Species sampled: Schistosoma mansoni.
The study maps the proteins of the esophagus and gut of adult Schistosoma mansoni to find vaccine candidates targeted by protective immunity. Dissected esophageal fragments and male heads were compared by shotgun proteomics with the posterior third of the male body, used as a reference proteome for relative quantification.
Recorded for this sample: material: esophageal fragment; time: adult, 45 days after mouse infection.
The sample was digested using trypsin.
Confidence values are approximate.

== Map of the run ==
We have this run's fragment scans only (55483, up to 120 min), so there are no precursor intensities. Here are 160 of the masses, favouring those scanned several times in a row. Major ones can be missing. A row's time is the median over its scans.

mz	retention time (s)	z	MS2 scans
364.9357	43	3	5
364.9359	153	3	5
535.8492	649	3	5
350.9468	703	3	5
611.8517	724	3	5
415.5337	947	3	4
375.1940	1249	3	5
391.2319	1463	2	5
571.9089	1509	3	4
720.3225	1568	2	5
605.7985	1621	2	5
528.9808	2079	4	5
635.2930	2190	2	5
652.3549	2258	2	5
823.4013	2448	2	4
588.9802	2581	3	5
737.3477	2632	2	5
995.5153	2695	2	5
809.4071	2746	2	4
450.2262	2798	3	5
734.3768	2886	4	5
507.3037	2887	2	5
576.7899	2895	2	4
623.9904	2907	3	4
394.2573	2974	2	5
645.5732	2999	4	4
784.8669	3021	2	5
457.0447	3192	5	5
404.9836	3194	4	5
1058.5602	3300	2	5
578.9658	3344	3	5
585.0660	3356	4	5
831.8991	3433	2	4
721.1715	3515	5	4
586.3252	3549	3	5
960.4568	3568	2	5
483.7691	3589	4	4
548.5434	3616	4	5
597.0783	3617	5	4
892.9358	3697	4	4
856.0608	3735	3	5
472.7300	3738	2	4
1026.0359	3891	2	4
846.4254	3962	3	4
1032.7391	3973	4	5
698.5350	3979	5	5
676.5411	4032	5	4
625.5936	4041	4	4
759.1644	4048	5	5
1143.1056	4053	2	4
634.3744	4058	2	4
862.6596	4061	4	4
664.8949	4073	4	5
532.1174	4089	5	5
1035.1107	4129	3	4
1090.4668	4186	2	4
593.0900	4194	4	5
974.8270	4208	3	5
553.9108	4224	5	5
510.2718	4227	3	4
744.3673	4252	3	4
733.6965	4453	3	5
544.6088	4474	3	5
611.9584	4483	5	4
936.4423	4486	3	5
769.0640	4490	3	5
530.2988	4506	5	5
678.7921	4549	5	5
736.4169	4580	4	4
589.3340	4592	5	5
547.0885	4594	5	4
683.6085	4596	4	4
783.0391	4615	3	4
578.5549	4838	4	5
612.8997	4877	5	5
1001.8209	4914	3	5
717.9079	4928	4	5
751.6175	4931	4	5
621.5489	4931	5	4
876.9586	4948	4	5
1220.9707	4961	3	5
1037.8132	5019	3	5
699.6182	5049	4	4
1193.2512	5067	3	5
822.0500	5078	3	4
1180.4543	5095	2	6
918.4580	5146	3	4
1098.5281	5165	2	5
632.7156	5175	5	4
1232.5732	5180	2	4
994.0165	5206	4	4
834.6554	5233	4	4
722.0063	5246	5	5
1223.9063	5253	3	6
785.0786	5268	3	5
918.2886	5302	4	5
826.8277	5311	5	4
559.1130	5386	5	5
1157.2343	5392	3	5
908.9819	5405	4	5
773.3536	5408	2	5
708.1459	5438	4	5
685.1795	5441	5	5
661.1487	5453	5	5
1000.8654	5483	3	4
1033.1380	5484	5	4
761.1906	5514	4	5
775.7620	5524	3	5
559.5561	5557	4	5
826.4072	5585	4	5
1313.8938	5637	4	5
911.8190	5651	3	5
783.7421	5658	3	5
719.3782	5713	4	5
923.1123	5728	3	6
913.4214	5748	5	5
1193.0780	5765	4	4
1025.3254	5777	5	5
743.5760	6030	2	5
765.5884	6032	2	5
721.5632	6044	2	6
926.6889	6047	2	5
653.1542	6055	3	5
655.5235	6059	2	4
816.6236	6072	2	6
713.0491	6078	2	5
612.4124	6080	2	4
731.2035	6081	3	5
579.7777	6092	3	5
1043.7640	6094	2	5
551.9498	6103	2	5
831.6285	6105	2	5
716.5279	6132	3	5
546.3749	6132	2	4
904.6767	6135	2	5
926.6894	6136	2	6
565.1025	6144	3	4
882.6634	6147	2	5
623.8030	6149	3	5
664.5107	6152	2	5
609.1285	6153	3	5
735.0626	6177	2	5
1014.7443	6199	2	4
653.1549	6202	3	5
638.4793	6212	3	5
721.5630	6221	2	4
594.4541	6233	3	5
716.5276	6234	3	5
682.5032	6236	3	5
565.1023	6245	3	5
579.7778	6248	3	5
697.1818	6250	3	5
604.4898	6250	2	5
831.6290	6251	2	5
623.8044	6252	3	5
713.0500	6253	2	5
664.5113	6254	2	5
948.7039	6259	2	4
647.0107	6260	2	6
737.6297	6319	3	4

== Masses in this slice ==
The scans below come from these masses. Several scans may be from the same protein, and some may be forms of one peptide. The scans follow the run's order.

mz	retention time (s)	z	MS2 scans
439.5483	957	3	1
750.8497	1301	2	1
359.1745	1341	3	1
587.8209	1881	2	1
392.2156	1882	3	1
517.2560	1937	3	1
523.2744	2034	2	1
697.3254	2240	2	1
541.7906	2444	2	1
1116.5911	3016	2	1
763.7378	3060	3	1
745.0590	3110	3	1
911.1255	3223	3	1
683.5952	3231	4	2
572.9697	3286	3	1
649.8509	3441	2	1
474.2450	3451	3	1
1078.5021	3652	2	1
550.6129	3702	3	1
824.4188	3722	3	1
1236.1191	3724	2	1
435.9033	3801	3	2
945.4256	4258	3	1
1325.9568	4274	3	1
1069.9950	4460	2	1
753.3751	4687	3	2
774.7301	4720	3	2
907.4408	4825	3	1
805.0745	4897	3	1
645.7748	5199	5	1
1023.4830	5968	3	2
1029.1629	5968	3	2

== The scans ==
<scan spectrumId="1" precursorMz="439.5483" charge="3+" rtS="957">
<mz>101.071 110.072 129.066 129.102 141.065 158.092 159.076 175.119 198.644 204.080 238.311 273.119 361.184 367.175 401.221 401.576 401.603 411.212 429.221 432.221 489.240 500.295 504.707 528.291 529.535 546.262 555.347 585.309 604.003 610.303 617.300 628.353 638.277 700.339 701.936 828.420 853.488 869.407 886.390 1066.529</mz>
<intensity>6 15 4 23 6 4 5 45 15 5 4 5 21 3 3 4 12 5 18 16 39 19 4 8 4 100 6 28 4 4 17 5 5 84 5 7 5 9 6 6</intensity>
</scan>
Best match: ARGGSVGDAGGAADR (confidence 99%)
Protein: vesicle-fusing ATPase (G4M0P7)
Fragment assignments:
  101.071 int AG-CO
  129.066 int AG
  158.092 y1-NH3
  175.119 y1
  273.119 y2-NH3
  361.184 y3
  411.212 b5-H2O
  429.221 b5
  432.221 y4
  489.240 y5
  500.295 a6
  528.291 b6
  546.262 y6
  585.309 b7
  617.300 y7
  700.339 b8

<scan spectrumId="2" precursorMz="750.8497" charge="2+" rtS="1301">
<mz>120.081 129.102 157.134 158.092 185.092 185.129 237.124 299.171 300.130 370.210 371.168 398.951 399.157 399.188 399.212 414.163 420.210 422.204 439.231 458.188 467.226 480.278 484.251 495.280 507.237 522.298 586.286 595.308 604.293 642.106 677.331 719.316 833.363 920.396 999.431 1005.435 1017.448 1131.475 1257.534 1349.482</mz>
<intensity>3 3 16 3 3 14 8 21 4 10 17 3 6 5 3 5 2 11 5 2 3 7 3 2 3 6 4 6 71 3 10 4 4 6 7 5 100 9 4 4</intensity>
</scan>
Best match: ALNANPSNDPSSGEK (confidence 99%)
Protein: vesicle-fusing ATPase (G4M0P7)
Fragment assignments:
  129.102 y1-H2O
  157.134 a2
  185.092 int PS
  185.129 b2
  299.171 b3
  300.130 int NAN
  370.210 b4
  414.163 int PSND
  420.210 y4
  458.188 int PSSGE
  467.226 b5-NH3
  484.251 b5
  507.237 y5
  586.286 y6-H2O
  604.293 y6
  719.316 y7
  833.363 y8
  920.396 y9
  999.431 y10-H2O
  1017.448 y10

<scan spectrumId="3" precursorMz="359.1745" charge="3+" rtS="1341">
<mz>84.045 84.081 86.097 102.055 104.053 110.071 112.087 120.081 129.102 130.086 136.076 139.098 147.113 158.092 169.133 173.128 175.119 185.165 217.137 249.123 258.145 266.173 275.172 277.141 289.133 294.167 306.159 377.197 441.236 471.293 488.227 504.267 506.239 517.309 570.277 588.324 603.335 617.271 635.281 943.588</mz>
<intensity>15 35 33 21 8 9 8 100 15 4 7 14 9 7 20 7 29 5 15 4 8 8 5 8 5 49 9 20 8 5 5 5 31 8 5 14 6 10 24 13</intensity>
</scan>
Best match: RHFEEAMR (confidence 99%)
Protein: vesicle-fusing ATPase (G4M0P7)
Fragment assignments:
  84.045 E-H2O immonium
  102.055 E immonium
  104.053 M immonium
  110.071 H immonium
  112.087 R-NH3 immonium
  120.081 F immonium
  158.092 y1-NH3
  175.119 y1
  266.173 a2
  277.141 b2-NH3
  289.133 y2-NH3
  294.167 b2
  306.159 y2
  377.197 y3
  441.236 b3
  488.227 y4-H2O
  506.239 y4
  570.277 b4
  617.271 y5-H2O
  635.281 y5

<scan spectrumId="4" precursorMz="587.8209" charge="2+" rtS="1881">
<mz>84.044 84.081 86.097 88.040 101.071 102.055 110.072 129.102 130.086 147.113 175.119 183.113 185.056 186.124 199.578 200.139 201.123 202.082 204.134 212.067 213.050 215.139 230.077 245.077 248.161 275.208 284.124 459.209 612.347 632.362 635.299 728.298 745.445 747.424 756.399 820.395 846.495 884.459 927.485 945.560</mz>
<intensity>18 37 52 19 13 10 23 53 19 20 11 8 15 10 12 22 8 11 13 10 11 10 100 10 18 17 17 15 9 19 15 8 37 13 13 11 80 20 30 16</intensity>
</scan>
Best match: DNVTLDEIKK (confidence 99%)
Protein: protein-serine/threonine phosphatase (G4V8L2)
Fragment assignments:
  84.044 E-H2O immonium
  84.081 K-NH3 immonium
  86.097 L/I immonium
  88.040 a1
  102.055 E immonium
  129.102 y1-H2O
  130.086 y1-NH3
  147.113 y1
  183.113 int VT-H2O
  201.123 int VT
  202.082 a2
  212.067 b2-H2O
  213.050 b2-NH3
  215.139 int TL
  230.077 b2
  245.077 int DE
  275.208 y2
  459.209 int TLDE
  632.362 y5
  745.445 y6
  846.495 y7
  945.560 y8

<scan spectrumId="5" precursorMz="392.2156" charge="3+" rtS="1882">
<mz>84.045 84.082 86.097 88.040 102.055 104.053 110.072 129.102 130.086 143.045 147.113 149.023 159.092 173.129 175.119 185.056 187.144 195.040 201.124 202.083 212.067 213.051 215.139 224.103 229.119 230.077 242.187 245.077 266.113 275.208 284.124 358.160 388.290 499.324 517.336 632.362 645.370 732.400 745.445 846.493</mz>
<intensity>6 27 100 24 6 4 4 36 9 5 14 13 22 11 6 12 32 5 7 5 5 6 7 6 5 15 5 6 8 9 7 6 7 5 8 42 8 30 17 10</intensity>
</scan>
Same neutral mass as scan 4, in a different charge state and at about the same time. Recurring here: that scan's b2, y1, y2, y5, y6 and y7.
Best match: DNVTLDEIKK (confidence 99%)
Protein: protein-serine/threonine phosphatase (G4V8L2)
Fragment assignments:
  84.045 E-H2O immonium
  84.082 K-NH3 immonium
  86.097 L/I immonium
  88.040 a1
  102.055 E immonium
  129.102 y1-H2O
  130.086 y1-NH3
  147.113 y1
  173.129 int VT-CO
  187.144 int TL-CO
  201.124 int VT
  202.083 a2
  212.067 b2-H2O
  213.051 b2-NH3
  215.139 int TL
  229.119 int LD
  230.077 b2
  242.187 int IK
  245.077 int DE
  275.208 y2
  358.160 int LDE
  388.290 y3
  499.324 y4-H2O
  517.336 y4
  632.362 y5
  745.445 y6
  846.493 y7

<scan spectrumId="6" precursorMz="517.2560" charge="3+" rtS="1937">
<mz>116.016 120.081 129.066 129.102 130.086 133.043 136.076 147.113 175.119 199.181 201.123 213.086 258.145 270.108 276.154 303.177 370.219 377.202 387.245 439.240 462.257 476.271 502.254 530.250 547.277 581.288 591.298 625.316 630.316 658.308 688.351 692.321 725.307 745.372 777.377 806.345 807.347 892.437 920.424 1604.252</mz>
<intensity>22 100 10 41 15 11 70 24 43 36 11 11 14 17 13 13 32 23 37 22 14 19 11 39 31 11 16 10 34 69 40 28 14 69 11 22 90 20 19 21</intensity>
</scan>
Best match: RGVGC(cam)QFGPDVTEK (confidence 90%)
Protein: protein-serine/threonine phosphatase (G4V8L2)
Fragment assignments:
  120.081 F immonium
  129.102 y1-H2O
  130.086 y1-NH3
  133.043 C(cam) immonium
  147.113 y1
  201.123 int VT
  213.086 int PD
  258.145 y2-H2O
  270.108 int GPD
  276.154 y2
  370.219 b4
  377.202 y3
  476.271 y4
  502.254 a5
  530.250 b5
  591.298 y5
  630.316 a6
  658.308 b6
  688.351 y6
  745.372 y7
  892.437 y8

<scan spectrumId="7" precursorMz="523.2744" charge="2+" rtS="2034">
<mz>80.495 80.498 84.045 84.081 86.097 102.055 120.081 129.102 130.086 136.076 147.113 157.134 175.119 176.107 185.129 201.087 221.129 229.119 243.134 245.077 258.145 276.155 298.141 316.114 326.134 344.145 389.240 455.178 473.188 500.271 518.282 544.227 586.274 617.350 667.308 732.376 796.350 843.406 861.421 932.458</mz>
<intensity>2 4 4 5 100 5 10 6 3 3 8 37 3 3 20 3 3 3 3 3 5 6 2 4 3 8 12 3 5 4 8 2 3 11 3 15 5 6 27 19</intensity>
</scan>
Best match: LAEDVELEK (confidence 99%)
Protein: vesicle-fusing ATPase (G4M0P7)
Fragment assignments:
  84.045 E-H2O immonium
  84.081 K-NH3 immonium
  86.097 L/I immonium
  102.055 E immonium
  129.102 y1-H2O
  130.086 y1-NH3
  147.113 y1
  157.134 a2
  185.129 b2
  201.087 int AE
  229.119 int VE
  243.134 int EL
  245.077 int ED
  258.145 y2-H2O
  276.155 y2
  316.114 int AED
  326.134 int EDV-H2O
  344.145 int EDV
  389.240 y3
  473.188 int EDVE
  500.271 y4-H2O
  518.282 y4
  617.350 y5
  732.376 y6
  843.406 y7-H2O
  861.421 y7
  932.458 y8

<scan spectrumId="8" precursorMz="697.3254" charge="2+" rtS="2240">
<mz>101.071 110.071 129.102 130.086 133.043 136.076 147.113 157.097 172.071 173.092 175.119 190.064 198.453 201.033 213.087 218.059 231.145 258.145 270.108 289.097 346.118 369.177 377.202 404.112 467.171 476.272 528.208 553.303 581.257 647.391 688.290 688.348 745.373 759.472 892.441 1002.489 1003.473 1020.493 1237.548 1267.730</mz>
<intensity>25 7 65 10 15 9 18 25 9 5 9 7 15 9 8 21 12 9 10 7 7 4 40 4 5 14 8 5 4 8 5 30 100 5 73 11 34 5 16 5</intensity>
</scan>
Relative to scan 6, this peptide measures about 156.11 Da lighter. Shared peaks include scan 6's y1, y3, y4, y6, y7 and y8.
Best match: GVGC(cam)QFGPDVTEK (confidence 99%)
Protein: protein-serine/threonine phosphatase (G4V8L2)
Fragment assignments:
  101.071 Q immonium
  129.102 a2
  130.086 y1-NH3
  133.043 C(cam) immonium
  147.113 y1
  157.097 b2
  190.064 int GC(cam)-CO
  213.087 int PD
  218.059 int GC(cam)
  258.145 y2-H2O
  270.108 int GPD
  289.097 int C(cam)Q
  346.118 int GC(cam)Q
  369.177 int GPDV
  377.202 y3
  476.272 y4
  688.290 b7-H2O
  688.348 y6
  745.373 y7
  892.441 y8
  1002.489 y9-H2O
  1003.473 y9-NH3
  1020.493 y9
  1237.548 y11

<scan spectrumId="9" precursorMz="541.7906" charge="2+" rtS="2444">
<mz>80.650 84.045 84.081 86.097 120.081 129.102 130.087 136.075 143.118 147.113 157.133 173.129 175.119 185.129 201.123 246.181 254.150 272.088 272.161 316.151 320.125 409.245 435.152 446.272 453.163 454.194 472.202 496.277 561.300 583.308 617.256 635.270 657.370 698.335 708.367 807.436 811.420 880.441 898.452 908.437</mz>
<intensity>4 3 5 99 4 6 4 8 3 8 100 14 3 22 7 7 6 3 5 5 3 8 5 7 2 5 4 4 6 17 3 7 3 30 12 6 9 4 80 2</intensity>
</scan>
Best match: AISLDSSYVK (confidence 99%)
Protein: protein-serine/threonine phosphatase (G4V8L2)
Fragment assignments:
  84.081 K-NH3 immonium
  86.097 L/I immonium
  129.102 y1-H2O
  130.087 y1-NH3
  136.075 Y immonium
  147.113 y1
  157.133 a2
  173.129 int IS-CO
  185.129 b2
  201.123 int IS
  246.181 y2
  254.150 b3-H2O
  272.161 b3
  316.151 int SLD
  409.245 y3
  453.163 int DSSY
  496.277 y4
  583.308 y5
  698.335 y6
  811.420 y7
  880.441 y8-H2O
  898.452 y8
Probable co-eluting peptide: M(ox)EVFDSIAR/2 at m/z 542.26, with y1 175.119, y4 446.272, y5 561.300, y6 708.367, y7 807.436

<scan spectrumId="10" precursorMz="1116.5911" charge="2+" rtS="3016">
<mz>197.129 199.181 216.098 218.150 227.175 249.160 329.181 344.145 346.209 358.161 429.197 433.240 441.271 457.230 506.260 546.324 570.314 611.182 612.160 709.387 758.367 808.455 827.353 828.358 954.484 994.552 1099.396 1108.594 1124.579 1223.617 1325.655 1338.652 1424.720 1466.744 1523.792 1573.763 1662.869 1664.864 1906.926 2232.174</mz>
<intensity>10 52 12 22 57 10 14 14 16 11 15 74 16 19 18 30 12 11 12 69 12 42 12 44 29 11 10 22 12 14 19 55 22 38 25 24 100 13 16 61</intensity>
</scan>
Best match: LIVDEPVKDDNSVVYLSQAK (confidence 99%)
Protein: vesicle-fusing ATPase (G4M0P7)
Fragment assignments:
  197.129 int PV
  199.181 a2
  216.098 int SQ
  218.150 y2
  227.175 b2
  329.181 y3-NH3
  344.145 int VDE
  346.209 y3
  433.240 y4
  441.271 b4
  457.230 int IVDE
  546.324 y5
  570.314 b5
  709.387 y6
  808.455 y7
  994.552 y9
  1108.594 y10
  1124.579 b10
  1223.617 y11
  1325.655 b12
  1338.652 y12
  1424.720 b13
  1466.744 y13
  1523.792 b14
  1662.869 y15
  1906.926 y17
  2232.174 prec

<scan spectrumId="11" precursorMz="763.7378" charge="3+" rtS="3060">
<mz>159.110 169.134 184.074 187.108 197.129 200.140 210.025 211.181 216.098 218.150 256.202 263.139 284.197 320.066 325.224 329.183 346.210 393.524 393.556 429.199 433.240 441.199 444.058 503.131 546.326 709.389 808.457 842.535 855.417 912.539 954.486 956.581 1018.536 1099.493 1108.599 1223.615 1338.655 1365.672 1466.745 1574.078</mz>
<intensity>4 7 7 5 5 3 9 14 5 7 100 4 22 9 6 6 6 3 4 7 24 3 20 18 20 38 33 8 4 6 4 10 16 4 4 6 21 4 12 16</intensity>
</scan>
Compared with scan 10, this peptide measures about 57.02 Da heavier. Recurring here: that scan's y3, y4, y5, y6, y7, y10, y12 and y13. Moved by the same mass: scan 10's b2 to 284.197.
Best match: (cam)-LIVDEPVKDDNSVVYLSQAK (confidence 70%)
Protein: vesicle-fusing ATPase (G4M0P7), if the peptide is right
Fragment assignments:
  169.134 int PV-CO
  187.108 int SV
  197.129 int PV
  200.140 y2-H2O
  216.098 int SQ
  218.150 y2
  256.202 a2
  263.139 int VY
  284.197 b2
  325.224 int PVK
  329.183 y3-NH3
  346.210 y3
  433.240 y4
  441.199 int VDEP
  546.326 y5
  709.389 y6
  808.457 y7
  1108.599 y10
  1338.655 y12
  1466.745 y13

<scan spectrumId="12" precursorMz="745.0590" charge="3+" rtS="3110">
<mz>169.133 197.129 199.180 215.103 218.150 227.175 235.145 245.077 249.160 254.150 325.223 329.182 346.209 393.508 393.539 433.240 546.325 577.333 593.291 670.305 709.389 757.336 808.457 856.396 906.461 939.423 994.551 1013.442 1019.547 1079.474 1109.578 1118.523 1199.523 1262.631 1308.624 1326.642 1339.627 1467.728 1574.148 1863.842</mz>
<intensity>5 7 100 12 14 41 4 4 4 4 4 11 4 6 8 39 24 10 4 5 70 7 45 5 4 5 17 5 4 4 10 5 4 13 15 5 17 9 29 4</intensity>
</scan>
Against scan 10, the neutral mass is about 0.99 Da heavier. Shared peaks include that scan's b2, y2, y3, y4, y5, y6, y7 and y9. Shifted by that mass: scan 10's b12 to 1326.642, y10 to 1109.578, y12 to 1339.627, y13 to 1467.728.
Best match: LIVDEPVKDDN(deam)SVVYLSQAK (confidence 98%)
Protein: vesicle-fusing ATPase (G4M0P7)
Fragment assignments:
  169.133 int PV-CO
  197.129 int PV
  199.180 a2
  215.103 int VD
  218.150 y2
  227.175 b2
  245.077 int DE
  325.223 int PVK
  329.182 y3-NH3
  346.209 y3
  433.240 y4
  546.325 y5
  670.305 int PVKDDN(deam)
  709.389 y6
  808.457 y7
  994.551 y9
  1109.578 y10
  1308.624 b12-H2O
  1326.642 b12
  1339.627 y12
  1467.728 y13

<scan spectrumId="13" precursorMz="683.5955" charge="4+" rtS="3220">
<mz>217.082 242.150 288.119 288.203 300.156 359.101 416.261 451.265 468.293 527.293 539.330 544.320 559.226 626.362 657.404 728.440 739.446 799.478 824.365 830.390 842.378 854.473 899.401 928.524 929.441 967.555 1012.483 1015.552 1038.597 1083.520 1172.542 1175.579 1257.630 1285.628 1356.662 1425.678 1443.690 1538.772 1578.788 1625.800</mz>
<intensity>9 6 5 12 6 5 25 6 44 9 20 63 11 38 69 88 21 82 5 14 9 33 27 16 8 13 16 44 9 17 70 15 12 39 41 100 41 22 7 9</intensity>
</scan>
Best match: IANEAHGHVGADLASLC(cam)SEAALQQIR (confidence 99%)
Protein: vesicle-fusing ATPase (G4M0P7)
Fragment assignments:
  217.082 int SE
  242.150 int LQ
  288.119 int SEA
  288.203 y2
  300.156 int ADL
  416.261 y3
  527.293 y4-NH3
  544.320 y4
  657.404 y5
  728.440 y6
  799.478 y7
  830.390 b8
  928.524 y8
  1015.552 y9
  1172.542 b12
  1175.579 y10
  1257.630 a13
  1285.628 b13
  1356.662 b14
  1425.678 b15-H2O
  1443.690 b15
  1538.772 b16-H2O
Probable co-eluting peptide: SYGHNPSVGIALDLSAPPVR/3 at m/z 684.03, with y4 468.293, y5 539.330, b5 559.226, y6 626.362, y7 739.446, b8 842.378, y8 854.473, b9 899.401, y9 967.555, b10 1012.483, y10 1038.597, b11 1083.520

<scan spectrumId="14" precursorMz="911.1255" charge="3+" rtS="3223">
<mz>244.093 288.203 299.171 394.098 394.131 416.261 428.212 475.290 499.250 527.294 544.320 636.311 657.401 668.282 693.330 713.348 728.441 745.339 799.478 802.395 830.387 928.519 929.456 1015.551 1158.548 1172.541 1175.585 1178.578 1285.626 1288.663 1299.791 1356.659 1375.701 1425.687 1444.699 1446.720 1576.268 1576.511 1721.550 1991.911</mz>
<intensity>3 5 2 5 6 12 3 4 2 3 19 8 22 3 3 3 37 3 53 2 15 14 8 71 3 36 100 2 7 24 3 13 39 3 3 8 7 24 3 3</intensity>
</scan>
Same neutral mass as scan 13, in a different charge state and at about the same time. Shared peaks include scan 13's y3, y4, y5, y6, y7, y8, y9 and y10.
Best match: IANEAHGHVGADLASLC(cam)SEAALQQIR (confidence 99%)
Protein: vesicle-fusing ATPase (G4M0P7)
Fragment assignments:
  244.093 int NE
  288.203 y2
  299.171 b3
  416.261 y3
  428.212 b4
  499.250 b5
  527.294 y4-NH3
  544.320 y4
  636.311 b6
  657.401 y5
  693.330 b7
  713.348 b15-H2O²⁺
  728.441 y6
  799.478 y7
  802.395 a8
  830.387 b8
  928.519 y8
  929.456 b9
  1015.551 y9
  1158.548 b23²⁺
  1172.541 b12
  1175.585 y10
  1285.626 b13
  1288.663 y11
  1356.659 b14
  1375.701 y12
  1425.687 b15-H2O
  1446.720 y13

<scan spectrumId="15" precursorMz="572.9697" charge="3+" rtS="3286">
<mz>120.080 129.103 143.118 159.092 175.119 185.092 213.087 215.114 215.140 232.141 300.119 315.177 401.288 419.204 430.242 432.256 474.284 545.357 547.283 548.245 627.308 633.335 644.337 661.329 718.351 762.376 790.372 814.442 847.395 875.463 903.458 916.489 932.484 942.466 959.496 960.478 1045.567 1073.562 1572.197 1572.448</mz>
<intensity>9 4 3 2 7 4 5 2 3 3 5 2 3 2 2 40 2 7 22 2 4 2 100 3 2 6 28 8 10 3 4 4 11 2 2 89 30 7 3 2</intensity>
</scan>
Best match: FDREIEIGIPDSIGR (confidence 99%)
Protein: vesicle-fusing ATPase (G4M0P7)
Fragment assignments:
  120.080 F immonium
  175.119 y1
  185.092 int PD-CO
  213.087 int PD
  215.114 y2-NH3
  232.141 y2
  300.119 int PDS
  419.204 b3
  432.256 y4
  547.283 y5
  548.245 b4
  627.308 y6-NH3
  633.335 a5
  644.337 y6
  661.329 b5
  762.376 a6
  790.372 b6
  814.442 y8
  875.463 a7
  903.458 b7
  932.484 a8
  942.466 b8-H2O
  960.478 b8
  1045.567 a9
  1073.562 b9

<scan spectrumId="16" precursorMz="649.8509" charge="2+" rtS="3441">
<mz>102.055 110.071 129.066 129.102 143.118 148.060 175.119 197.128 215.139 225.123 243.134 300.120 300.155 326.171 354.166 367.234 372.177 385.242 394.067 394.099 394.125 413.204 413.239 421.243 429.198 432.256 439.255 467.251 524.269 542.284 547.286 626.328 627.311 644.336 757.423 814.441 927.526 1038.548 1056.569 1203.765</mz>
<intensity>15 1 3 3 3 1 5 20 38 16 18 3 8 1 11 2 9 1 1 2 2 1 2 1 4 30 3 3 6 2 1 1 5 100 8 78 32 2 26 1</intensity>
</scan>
Against scan 15, the neutral mass is about 418.20 Da lighter. Shared peaks include scan 15's y1, y4, y5, y6 and y8. Shifted by that mass: scan 15's b5 to 243.134 (b2 here), b6 to 372.177 (b3 here), b8 to 542.284 (b5 here).
Best match: EIEIGIPDSIGR (confidence 99%)
Protein: vesicle-fusing ATPase (G4M0P7)
Fragment assignments:
  102.055 a1
  175.119 y1
  215.139 a2
  225.123 b2-H2O
  243.134 b2
  300.120 int PDS
  300.155 int EIG
  326.171 int IPD
  354.166 b3-H2O
  372.177 b3
  413.204 int IPDS
  413.239 int IEIG
  432.256 y4
  467.251 b4-H2O
  524.269 b5-H2O
  542.284 b5
  547.286 y5
  626.328 y6-H2O
  627.311 y6-NH3
  644.336 y6
  757.423 y7
  814.441 y8
  927.526 y9
  1038.548 y10-H2O
  1056.569 y10

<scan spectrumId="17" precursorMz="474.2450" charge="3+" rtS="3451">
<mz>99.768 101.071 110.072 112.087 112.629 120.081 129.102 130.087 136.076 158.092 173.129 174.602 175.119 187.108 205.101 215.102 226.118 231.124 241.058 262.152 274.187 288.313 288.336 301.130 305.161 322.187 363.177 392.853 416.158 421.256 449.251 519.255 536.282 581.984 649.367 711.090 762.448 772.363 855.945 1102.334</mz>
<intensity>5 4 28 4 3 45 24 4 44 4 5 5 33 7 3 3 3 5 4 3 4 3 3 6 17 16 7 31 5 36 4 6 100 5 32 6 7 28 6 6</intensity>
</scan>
Best match: DKHYDLLDVFR (confidence 98%)
Protein: DUF1907 domain-containing protein (G4VMN6)
Fragment assignments:
  110.072 H immonium
  112.087 R-NH3 immonium
  120.081 F immonium
  136.076 Y immonium
  158.092 y1-NH3
  175.119 y1
  187.108 int DV-CO
  215.102 int DV
  226.118 b2-H2O
  301.130 int HY
  305.161 y2-NH3
  322.187 y2
  363.177 b3-H2O
  416.158 int HYD
  421.256 y3
  519.255 y4-NH3
  536.282 y4
  649.367 y5
  762.448 y6
  772.363 b6

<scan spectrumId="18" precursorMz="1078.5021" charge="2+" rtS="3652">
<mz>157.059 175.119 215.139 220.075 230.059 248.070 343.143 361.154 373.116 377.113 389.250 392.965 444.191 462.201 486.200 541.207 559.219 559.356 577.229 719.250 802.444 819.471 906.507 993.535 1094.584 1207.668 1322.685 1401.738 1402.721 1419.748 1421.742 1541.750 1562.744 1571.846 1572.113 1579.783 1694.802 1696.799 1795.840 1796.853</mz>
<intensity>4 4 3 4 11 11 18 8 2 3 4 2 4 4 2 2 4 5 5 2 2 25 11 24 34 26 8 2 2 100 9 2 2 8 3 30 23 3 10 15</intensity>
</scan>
Best match: C(cam)SITDC(cam)PDLTSSPYGLTLR (confidence 99%)
Protein: DUF1907 domain-containing protein (G4VMN6)
Fragment assignments:
  175.119 y1
  215.139 int IT
  220.075 a2
  230.059 b2-H2O
  248.070 b2
  343.143 b3-H2O
  361.154 b3
  373.116 int DC(cam)P
  377.113 int TDC(cam)
  389.250 y3
  444.191 b4-H2O
  462.201 b4
  486.200 int C(cam)PDL
  559.219 b5-H2O
  559.356 y5
  577.229 b5
  719.250 b6-H2O
  802.444 y7-NH3
  819.471 y7
  906.507 y8
  993.535 y9
  1094.584 y10
  1207.668 y11
  1322.685 y12
  1401.738 y13-H2O
  1402.721 y13-NH3
  1419.748 y13
  1562.744 y14-NH3
  1579.783 y14
  1694.802 y15
  1795.840 y16
  1796.853 y16 isotope

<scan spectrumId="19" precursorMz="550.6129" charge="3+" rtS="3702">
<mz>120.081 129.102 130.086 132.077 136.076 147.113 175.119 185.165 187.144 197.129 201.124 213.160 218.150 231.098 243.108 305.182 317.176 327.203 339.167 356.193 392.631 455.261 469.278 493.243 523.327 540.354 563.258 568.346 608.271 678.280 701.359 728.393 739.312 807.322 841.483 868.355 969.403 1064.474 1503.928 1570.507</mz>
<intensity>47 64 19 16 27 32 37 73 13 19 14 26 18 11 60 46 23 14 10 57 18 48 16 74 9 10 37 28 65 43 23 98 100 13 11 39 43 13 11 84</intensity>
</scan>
Best match: VINQLLTEMDGMSAK (confidence 99%)
Protein: vesicle-fusing ATPase (G4M0P7)
Fragment assignments:
  129.102 y1-H2O
  130.086 y1-NH3
  147.113 y1
  185.165 a2
  201.124 y2-NH3
  213.160 b2
  218.150 y2
  231.098 int TE
  243.108 int NQ
  305.182 y3
  327.203 b3
  356.193 int INQ
  455.261 b4
  469.278 int INQL
  493.243 y5
  540.354 a5
  568.346 b5
  608.271 y6
  739.312 y7
  868.355 y8
  969.403 y9
  1064.474 y10-H2O

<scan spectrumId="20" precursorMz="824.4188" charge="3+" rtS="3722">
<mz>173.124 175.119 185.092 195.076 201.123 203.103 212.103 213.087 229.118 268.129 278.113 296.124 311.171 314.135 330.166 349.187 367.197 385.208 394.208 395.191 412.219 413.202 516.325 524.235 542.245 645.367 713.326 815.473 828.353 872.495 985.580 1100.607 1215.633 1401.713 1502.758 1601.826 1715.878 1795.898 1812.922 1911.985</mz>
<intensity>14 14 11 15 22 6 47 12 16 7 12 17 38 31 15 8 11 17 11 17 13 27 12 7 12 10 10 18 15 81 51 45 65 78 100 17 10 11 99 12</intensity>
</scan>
Best match: ETTVEVPNVTWDDIGGLENVKR (confidence 99%)
Protein: vesicle-fusing ATPase (G4M0P7)
Fragment assignments:
  175.119 y1
  201.123 int TV
  203.103 a2
  212.103 int PN
  213.087 b2-H2O
  229.118 int VE
  311.171 int VPN
  314.135 b3-H2O
  330.166 int TVE
  412.219 int PNVT
  413.202 b4-H2O
  516.325 y4
  542.245 b5-H2O
  645.367 y5
  713.326 int PNVTWD
  815.473 y7
  872.495 y8
  985.580 y9
  1100.607 y10
  1215.633 y11
  1401.713 y12
  1502.758 y13
  1601.826 y14
  1715.878 y15
  1795.898 y16-NH3
  1812.922 y16
  1911.985 y17

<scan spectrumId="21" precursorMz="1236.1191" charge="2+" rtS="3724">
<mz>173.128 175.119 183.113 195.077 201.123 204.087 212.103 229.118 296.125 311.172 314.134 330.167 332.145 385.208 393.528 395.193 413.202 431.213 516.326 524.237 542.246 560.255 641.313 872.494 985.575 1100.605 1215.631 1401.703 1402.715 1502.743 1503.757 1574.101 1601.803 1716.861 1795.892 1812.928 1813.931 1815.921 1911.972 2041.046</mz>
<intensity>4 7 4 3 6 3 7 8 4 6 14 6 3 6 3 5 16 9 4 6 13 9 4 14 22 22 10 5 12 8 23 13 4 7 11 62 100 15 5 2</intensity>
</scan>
The same neutral mass as scan 20, in a different charge state and at about the same time. Shared peaks include that scan's y9, y10, y11, y12, y13, y14, y16 and y17.
Best match: ETTVEVPNVTWDDIGGLENVKR (confidence 99%)
Protein: vesicle-fusing ATPase (G4M0P7)
Fragment assignments:
  173.128 int TV-CO
  175.119 y1
  183.113 int TV-H2O
  201.123 int TV
  212.103 int PN
  229.118 int VE
  311.172 int VPN
  314.134 b3-H2O
  330.167 int TVE
  332.145 b3
  413.202 b4-H2O
  431.213 b4
  516.326 y4
  542.246 b5-H2O
  560.255 b5
  641.313 b6-H2O
  872.494 y8
  985.575 y9
  1100.605 y10
  1215.631 y11
  1401.703 y12
  1502.743 y13
  1601.803 y14
  1795.892 y16-NH3
  1812.928 y16
  1813.931 y16 isotope
  1911.972 y17
  2041.046 y18

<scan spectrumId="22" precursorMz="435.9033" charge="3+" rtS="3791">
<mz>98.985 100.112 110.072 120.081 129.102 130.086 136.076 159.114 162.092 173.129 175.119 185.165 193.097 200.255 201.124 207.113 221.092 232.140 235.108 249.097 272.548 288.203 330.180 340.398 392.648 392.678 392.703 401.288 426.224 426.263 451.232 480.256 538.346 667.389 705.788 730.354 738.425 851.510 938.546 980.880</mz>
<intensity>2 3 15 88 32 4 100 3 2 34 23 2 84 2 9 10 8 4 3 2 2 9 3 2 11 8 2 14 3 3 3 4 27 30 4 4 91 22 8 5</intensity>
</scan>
Best match: GYFSIAEHLLR (confidence 99%)
Protein: DUF1907 domain-containing protein (G4VMN6)
Fragment assignments:
  110.072 H immonium
  120.081 F immonium
  136.076 Y immonium
  173.129 int SI-CO
  175.119 y1
  193.097 a2
  201.124 int SI
  207.113 int FS-CO
  221.092 b2
  235.108 int FS
  288.203 y2
  401.288 y3
  426.263 y7²⁺
  451.232 int IAEH
  538.346 y4
  667.389 y5
  738.425 y6
  851.510 y7
  938.546 y8

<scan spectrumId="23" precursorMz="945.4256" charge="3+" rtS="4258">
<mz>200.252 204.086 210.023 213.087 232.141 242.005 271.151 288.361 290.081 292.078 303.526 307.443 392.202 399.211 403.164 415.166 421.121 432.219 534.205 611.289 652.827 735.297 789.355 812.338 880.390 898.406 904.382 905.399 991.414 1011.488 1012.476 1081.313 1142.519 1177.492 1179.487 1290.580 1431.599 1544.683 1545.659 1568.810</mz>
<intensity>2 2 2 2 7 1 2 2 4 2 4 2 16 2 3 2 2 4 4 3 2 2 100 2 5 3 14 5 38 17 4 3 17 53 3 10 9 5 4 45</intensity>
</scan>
Best match: NRQPDEGTIMC(cam)ELLWSDPMEAEGR (confidence 99%)
Protein: protein-serine/threonine phosphatase (G4V8L2)
Fragment assignments:
  213.087 int PD
  232.141 y2
  271.151 b2
  290.081 int C(cam)E
  292.078 int MC(cam)
  399.211 b3
  403.164 int C(cam)EL
  421.121 int MC(cam)E
  432.219 y4
  534.205 int IMC(cam)E
  611.289 b5
  789.355 y7
  880.390 b8-H2O
  898.406 b8
  904.382 y8
  991.414 y9
  1011.488 b9
  1142.519 b10
  1177.492 y10
  1290.580 y11
  1431.599 b12
  1544.683 b13

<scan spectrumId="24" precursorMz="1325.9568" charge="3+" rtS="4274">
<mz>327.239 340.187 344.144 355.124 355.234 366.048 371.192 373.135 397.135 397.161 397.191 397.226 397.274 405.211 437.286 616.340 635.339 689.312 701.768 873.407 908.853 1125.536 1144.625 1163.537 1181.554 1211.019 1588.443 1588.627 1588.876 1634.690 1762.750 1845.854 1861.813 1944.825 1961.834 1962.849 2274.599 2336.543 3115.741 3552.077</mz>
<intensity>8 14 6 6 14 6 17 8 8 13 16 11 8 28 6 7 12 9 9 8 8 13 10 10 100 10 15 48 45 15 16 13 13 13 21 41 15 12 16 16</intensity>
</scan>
Best match: AIAVEDQPSPLESFDLSTITVESSYDGPHLEQDSNGK (confidence 60%)
Protein: protein-serine/threonine phosphatase (G4V8L2), if the peptide is right
Fragment assignments:
  327.239 a4
  340.187 int PLE
  344.144 int VED
  355.124 int EDQ-H2O
  355.234 b4
  371.192 int LEQ
  373.135 int EDQ
  405.211 y4
  689.312 int PLESFD
  1163.537 y11-H2O
  1181.554 y11
  1762.750 y16
  1861.813 y17
  1962.849 y18

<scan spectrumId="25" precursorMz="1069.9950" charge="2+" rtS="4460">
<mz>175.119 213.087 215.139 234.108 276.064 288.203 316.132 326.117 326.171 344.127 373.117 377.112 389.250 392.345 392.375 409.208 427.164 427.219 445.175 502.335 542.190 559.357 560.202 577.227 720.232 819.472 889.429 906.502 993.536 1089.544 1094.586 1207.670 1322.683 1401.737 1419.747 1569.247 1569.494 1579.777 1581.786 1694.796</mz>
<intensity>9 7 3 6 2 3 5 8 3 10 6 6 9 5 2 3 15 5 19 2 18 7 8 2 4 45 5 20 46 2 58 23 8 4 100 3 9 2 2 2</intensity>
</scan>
Relative to scan 18, this peptide measures about 17.01 Da lighter. Recurring here: scan 18's y8, y9, y10, y11, y12, y13, y14 and y15. Moved by the same mass: that scan's b5 to 560.202.
Best match: C(pyrocam)SITDC(cam)PDLTSSPYGLTLR (confidence 70%)
Protein: DUF1907 domain-containing protein (G4VMN6), if the peptide is right
Fragment assignments:
  175.119 y1
  213.087 int PD
  215.139 int IT
  276.064 int DC(cam)
  288.203 y2
  316.132 a3
  326.117 b3-H2O
  326.171 int PDL
  344.127 b3
  373.117 int DC(cam)P
  377.112 int TDC(cam)
  389.250 y3
  427.164 b4-H2O
  427.219 int PDLT
  445.175 b4
  502.335 y4
  542.190 b5-H2O
  559.357 y5
  560.202 b5
  720.232 b6
  819.472 y7
  889.429 y16-H2O²⁺
  906.502 y8
  993.536 y9
  1094.586 y10
  1207.670 y11
  1322.683 y12
  1401.737 y13-H2O
  1419.747 y13
  1579.777 y14
  1694.796 y15

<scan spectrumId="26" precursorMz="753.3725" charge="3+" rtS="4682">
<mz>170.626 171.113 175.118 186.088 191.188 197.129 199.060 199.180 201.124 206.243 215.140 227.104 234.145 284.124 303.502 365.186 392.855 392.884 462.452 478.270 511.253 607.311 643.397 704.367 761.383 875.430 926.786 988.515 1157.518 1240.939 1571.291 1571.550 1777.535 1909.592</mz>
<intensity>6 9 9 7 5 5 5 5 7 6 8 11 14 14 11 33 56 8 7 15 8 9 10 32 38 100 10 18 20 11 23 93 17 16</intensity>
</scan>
Best match: AVANESGSFFFLINGPEIMSK (confidence 90%)
Protein: vesicle-fusing ATPase (G4M0P7)
Fragment assignments:
  171.113 b2
  186.088 int AN
  227.104 int PE
  234.145 y2
  284.124 int GPE
  365.186 y3
  478.270 y4
  607.311 y5
  704.367 y6
  761.383 y7
  875.430 y8
  988.515 y9
  1157.518 b11

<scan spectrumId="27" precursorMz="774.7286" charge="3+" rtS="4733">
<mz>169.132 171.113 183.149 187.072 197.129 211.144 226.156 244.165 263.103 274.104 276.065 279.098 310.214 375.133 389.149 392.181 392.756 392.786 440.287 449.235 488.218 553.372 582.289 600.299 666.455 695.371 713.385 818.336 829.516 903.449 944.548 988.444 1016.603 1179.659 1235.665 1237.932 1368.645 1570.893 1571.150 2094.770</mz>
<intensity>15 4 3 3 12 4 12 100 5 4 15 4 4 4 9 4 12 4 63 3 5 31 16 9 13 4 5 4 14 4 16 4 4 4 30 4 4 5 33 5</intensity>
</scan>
Best match: GLSGEGVIC(cam)DVGSFDYLLPVPK (confidence 99%)
Protein: DUF1907 domain-containing protein (G4VMN6)
Fragment assignments:
  169.132 int PV-CO
  171.113 b2
  183.149 int LP-CO
  187.072 int GE
  197.129 int PV
  211.144 int LP
  226.156 y2-H2O
  244.165 y2
  263.103 int FD
  274.104 int SGE
  276.065 int C(cam)D
  279.098 int DY
  310.214 int LPV
  375.133 int C(cam)DV
  389.149 int IC(cam)D
  392.181 int DYL
  440.287 y4
  488.218 int VIC(cam)D
  553.372 y5
  582.289 b7-H2O
  600.299 b7
  666.455 y6
  695.371 b8-H2O
  713.385 b8
  829.516 y7
  944.548 y8
  988.444 b10
  1235.665 y11

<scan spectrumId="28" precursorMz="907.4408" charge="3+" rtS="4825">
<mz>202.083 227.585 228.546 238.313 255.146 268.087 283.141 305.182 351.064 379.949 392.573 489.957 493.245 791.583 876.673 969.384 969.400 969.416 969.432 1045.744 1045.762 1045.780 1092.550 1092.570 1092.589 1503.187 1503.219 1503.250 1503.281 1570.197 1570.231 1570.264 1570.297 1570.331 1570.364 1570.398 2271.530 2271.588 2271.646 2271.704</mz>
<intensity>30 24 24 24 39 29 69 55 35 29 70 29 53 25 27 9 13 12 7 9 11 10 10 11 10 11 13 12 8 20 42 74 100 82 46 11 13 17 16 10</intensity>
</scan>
Relative to scan 19, this peptide measures about 1070.48 Da heavier. The peaks in common include scan 19's y3, y5 and y9.
Best match: GGSVGDAGGAADRVINQLLTEMDGMSAK (confidence 60%)
Protein: vesicle-fusing ATPase (G4M0P7), if the peptide is right
Fragment assignments:
  202.083 b3
  283.141 b4-H2O
  305.182 y3
  493.245 y5
  969.400 y9

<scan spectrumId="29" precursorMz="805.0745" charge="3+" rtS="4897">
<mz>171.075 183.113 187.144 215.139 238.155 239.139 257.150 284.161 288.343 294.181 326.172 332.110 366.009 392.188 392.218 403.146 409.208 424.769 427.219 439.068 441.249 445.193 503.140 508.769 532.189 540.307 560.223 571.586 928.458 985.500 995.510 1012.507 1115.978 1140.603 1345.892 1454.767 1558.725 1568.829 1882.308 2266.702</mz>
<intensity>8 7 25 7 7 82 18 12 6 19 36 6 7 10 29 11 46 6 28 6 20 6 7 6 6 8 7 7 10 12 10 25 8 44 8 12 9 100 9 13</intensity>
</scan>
Best match: (ac)-TLSTISDEAEALKEEANKFFK (confidence 90%)
Protein: protein-serine/threonine phosphatase (G4V8L2)
Fragment assignments:
  187.144 int TI-CO
  215.139 int TI
  239.139 b2-H2O
  257.150 b2
  294.181 y2
  326.172 b3-H2O
  332.110 int SDE
  403.146 int SDEA
  427.219 b4-H2O
  441.249 y3
  445.193 int ISDE
  540.307 b5-H2O
  928.458 y16²⁺
  1012.507 y8
  1140.603 y9

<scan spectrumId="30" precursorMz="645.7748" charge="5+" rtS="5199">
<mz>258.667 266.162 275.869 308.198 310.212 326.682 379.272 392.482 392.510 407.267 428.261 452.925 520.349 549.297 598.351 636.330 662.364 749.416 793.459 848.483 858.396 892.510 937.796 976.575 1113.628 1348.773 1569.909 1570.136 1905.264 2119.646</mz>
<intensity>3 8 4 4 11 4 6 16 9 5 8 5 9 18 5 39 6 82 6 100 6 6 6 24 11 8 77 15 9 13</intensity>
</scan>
Best match: no confident match

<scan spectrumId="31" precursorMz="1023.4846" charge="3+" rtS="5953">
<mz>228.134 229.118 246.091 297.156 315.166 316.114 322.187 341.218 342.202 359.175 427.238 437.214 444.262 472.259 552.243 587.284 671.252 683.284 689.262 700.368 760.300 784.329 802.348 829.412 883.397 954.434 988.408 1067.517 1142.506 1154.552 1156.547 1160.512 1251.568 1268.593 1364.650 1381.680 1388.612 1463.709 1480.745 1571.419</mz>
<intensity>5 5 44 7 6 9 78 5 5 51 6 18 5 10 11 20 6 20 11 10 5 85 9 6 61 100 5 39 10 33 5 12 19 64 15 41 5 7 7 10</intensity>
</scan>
Best match: MNLIDLEDDTIDAEVLNSLAVTMDDFR (confidence 99%)
Protein: vesicle-fusing ATPase (G4M0P7)
Fragment assignments:
  228.134 int NL
  229.118 int ID
  246.091 b2
  297.156 int LNS-H2O
  315.166 int LNS
  316.114 int DAE
  322.187 y2
  341.218 int NLI
  342.202 int LID
  359.175 b3
  437.214 y3
  444.262 a4
  472.259 b4
  552.243 y4
  587.284 b5
  683.284 y5
  700.368 b6
  784.329 y6
  829.412 b7
  883.397 y7
  954.434 y8
  1067.517 y9
  1142.506 b10-H2O
  1154.552 y10
  1160.512 b10
  1251.568 y11-NH3
  1268.593 y11
  1364.650 y12-NH3
  1381.680 y12
  1388.612 b12
  1463.709 y13-NH3
  1480.745 y13

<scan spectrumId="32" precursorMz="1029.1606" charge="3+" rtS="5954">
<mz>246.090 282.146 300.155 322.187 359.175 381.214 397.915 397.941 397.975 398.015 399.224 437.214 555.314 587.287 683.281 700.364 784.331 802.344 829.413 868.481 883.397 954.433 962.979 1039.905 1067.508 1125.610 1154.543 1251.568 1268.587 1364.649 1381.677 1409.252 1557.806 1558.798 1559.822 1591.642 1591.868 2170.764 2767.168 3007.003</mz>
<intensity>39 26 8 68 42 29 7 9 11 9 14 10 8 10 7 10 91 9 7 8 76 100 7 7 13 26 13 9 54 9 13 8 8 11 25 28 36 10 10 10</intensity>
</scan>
Best match: M(ox)NLIDLEDDTIDAEVLNSLAVTMDDFR picked at isotope +1 (confidence 85%) or M(ox)N(deam)LIDLEDDTIDAEVLNSLAVTMDDFR (confidence 5%)
The 1 Da shift has two readings: isotope or deamidation.
Protein: vesicle-fusing ATPase (G4M0P7)
Fragment assignments, assuming the first:
  300.155 int IDA
  322.187 y2
  437.214 y3
  683.281 y5
  784.331 y6
  883.397 y7
  954.433 y8
  1067.508 y9
  1154.543 y10
  1251.568 y11-NH3
  1268.587 y11
  1364.649 y12-NH3
  1381.677 y12

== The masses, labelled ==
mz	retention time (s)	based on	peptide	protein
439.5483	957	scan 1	ARGGSVGDAGGAADR	vesicle-fusing ATPase (G4M0P7)
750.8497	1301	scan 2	ALNANPSNDPSSGEK	vesicle-fusing ATPase (G4M0P7)
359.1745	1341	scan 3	RHFEEAMR	vesicle-fusing ATPase (G4M0P7)
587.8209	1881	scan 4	DNVTLDEIKK	protein-serine/threonine phosphatase (G4V8L2)
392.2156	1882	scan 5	DNVTLDEIKK	protein-serine/threonine phosphatase (G4V8L2)
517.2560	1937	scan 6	RGVGC(cam)QFGPDVTEK	protein-serine/threonine phosphatase (G4V8L2)
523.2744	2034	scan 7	LAEDVELEK	vesicle-fusing ATPase (G4M0P7)
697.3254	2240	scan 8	GVGC(cam)QFGPDVTEK	protein-serine/threonine phosphatase (G4V8L2)
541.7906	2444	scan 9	AISLDSSYVK	protein-serine/threonine phosphatase (G4V8L2)
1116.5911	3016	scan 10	LIVDEPVKDDNSVVYLSQAK	vesicle-fusing ATPase (G4M0P7)
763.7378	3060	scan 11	(cam)-LIVDEPVKDDNSVVYLSQAK (uncertain)	vesicle-fusing ATPase (G4M0P7), if the peptide is right
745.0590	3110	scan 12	LIVDEPVKDDN(deam)SVVYLSQAK	vesicle-fusing ATPase (G4M0P7)
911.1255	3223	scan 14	IANEAHGHVGADLASLC(cam)SEAALQQIR	vesicle-fusing ATPase (G4M0P7)
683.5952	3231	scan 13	IANEAHGHVGADLASLC(cam)SEAALQQIR	vesicle-fusing ATPase (G4M0P7)
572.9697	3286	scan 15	FDREIEIGIPDSIGR	vesicle-fusing ATPase (G4M0P7)
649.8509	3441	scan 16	EIEIGIPDSIGR	vesicle-fusing ATPase (G4M0P7)
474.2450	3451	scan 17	DKHYDLLDVFR	DUF1907 domain-containing protein (G4VMN6)
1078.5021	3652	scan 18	C(cam)SITDC(cam)PDLTSSPYGLTLR	DUF1907 domain-containing protein (G4VMN6)
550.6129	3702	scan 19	VINQLLTEMDGMSAK	vesicle-fusing ATPase (G4M0P7)
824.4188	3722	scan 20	ETTVEVPNVTWDDIGGLENVKR	vesicle-fusing ATPase (G4M0P7)
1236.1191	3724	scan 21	ETTVEVPNVTWDDIGGLENVKR	vesicle-fusing ATPase (G4M0P7)
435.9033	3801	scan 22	GYFSIAEHLLR	DUF1907 domain-containing protein (G4VMN6)
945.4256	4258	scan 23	NRQPDEGTIMC(cam)ELLWSDPMEAEGR	protein-serine/threonine phosphatase (G4V8L2)
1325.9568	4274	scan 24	AIAVEDQPSPLESFDLSTITVESSYDGPHLEQDSNGK (uncertain)	protein-serine/threonine phosphatase (G4V8L2), if the peptide is right
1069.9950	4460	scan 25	C(pyrocam)SITDC(cam)PDLTSSPYGLTLR (uncertain)	DUF1907 domain-containing protein (G4VMN6), if the peptide is right
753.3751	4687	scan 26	AVANESGSFFFLINGPEIMSK	vesicle-fusing ATPase (G4M0P7)
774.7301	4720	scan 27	GLSGEGVIC(cam)DVGSFDYLLPVPK	DUF1907 domain-containing protein (G4VMN6)
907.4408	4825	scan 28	GGSVGDAGGAADRVINQLLTEMDGMSAK (uncertain)	vesicle-fusing ATPase (G4M0P7), if the peptide is right
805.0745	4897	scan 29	(ac)-TLSTISDEAEALKEEANKFFK	protein-serine/threonine phosphatase (G4V8L2)
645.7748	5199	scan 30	unassigned	-
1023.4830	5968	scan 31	MNLIDLEDDTIDAEVLNSLAVTMDDFR	vesicle-fusing ATPase (G4M0P7)
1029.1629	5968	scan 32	M(ox)NLIDLEDDTIDAEVLNSLAVTMDDFR picked at isotope +1	vesicle-fusing ATPase (G4M0P7)

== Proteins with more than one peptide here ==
- Scans 1, 2, 3, 7, 10, 12, 13, 14, 15, 16, 19, 20, 21, 26, 31 and 32: 12 peptides of vesicle-fusing ATPase (G4M0P7). These scans cover residues 3-17, 23-42, 254-274, 360-374, 387-421, 424-450, 463-484, 582-611 and 730-737 of its 803 residues. Scans 11 and 28 may belong here too.
- Scans 4, 5, 6, 8, 9, 23 and 29: 6 peptides of protein-serine/threonine phosphatase (G4V8L2). These scans cover residues 2-22, 69-78, 344-353, 357-380 and 385-398 of its 487 residues. Scan 24 may belong here too.
- Scans 17, 18, 22 and 27: 4 peptides of DUF1907 domain-containing protein (G4VMN6). These scans cover residues 31-71, 73-83 and 287-297 of its 326 residues. Scan 25 may belong here too.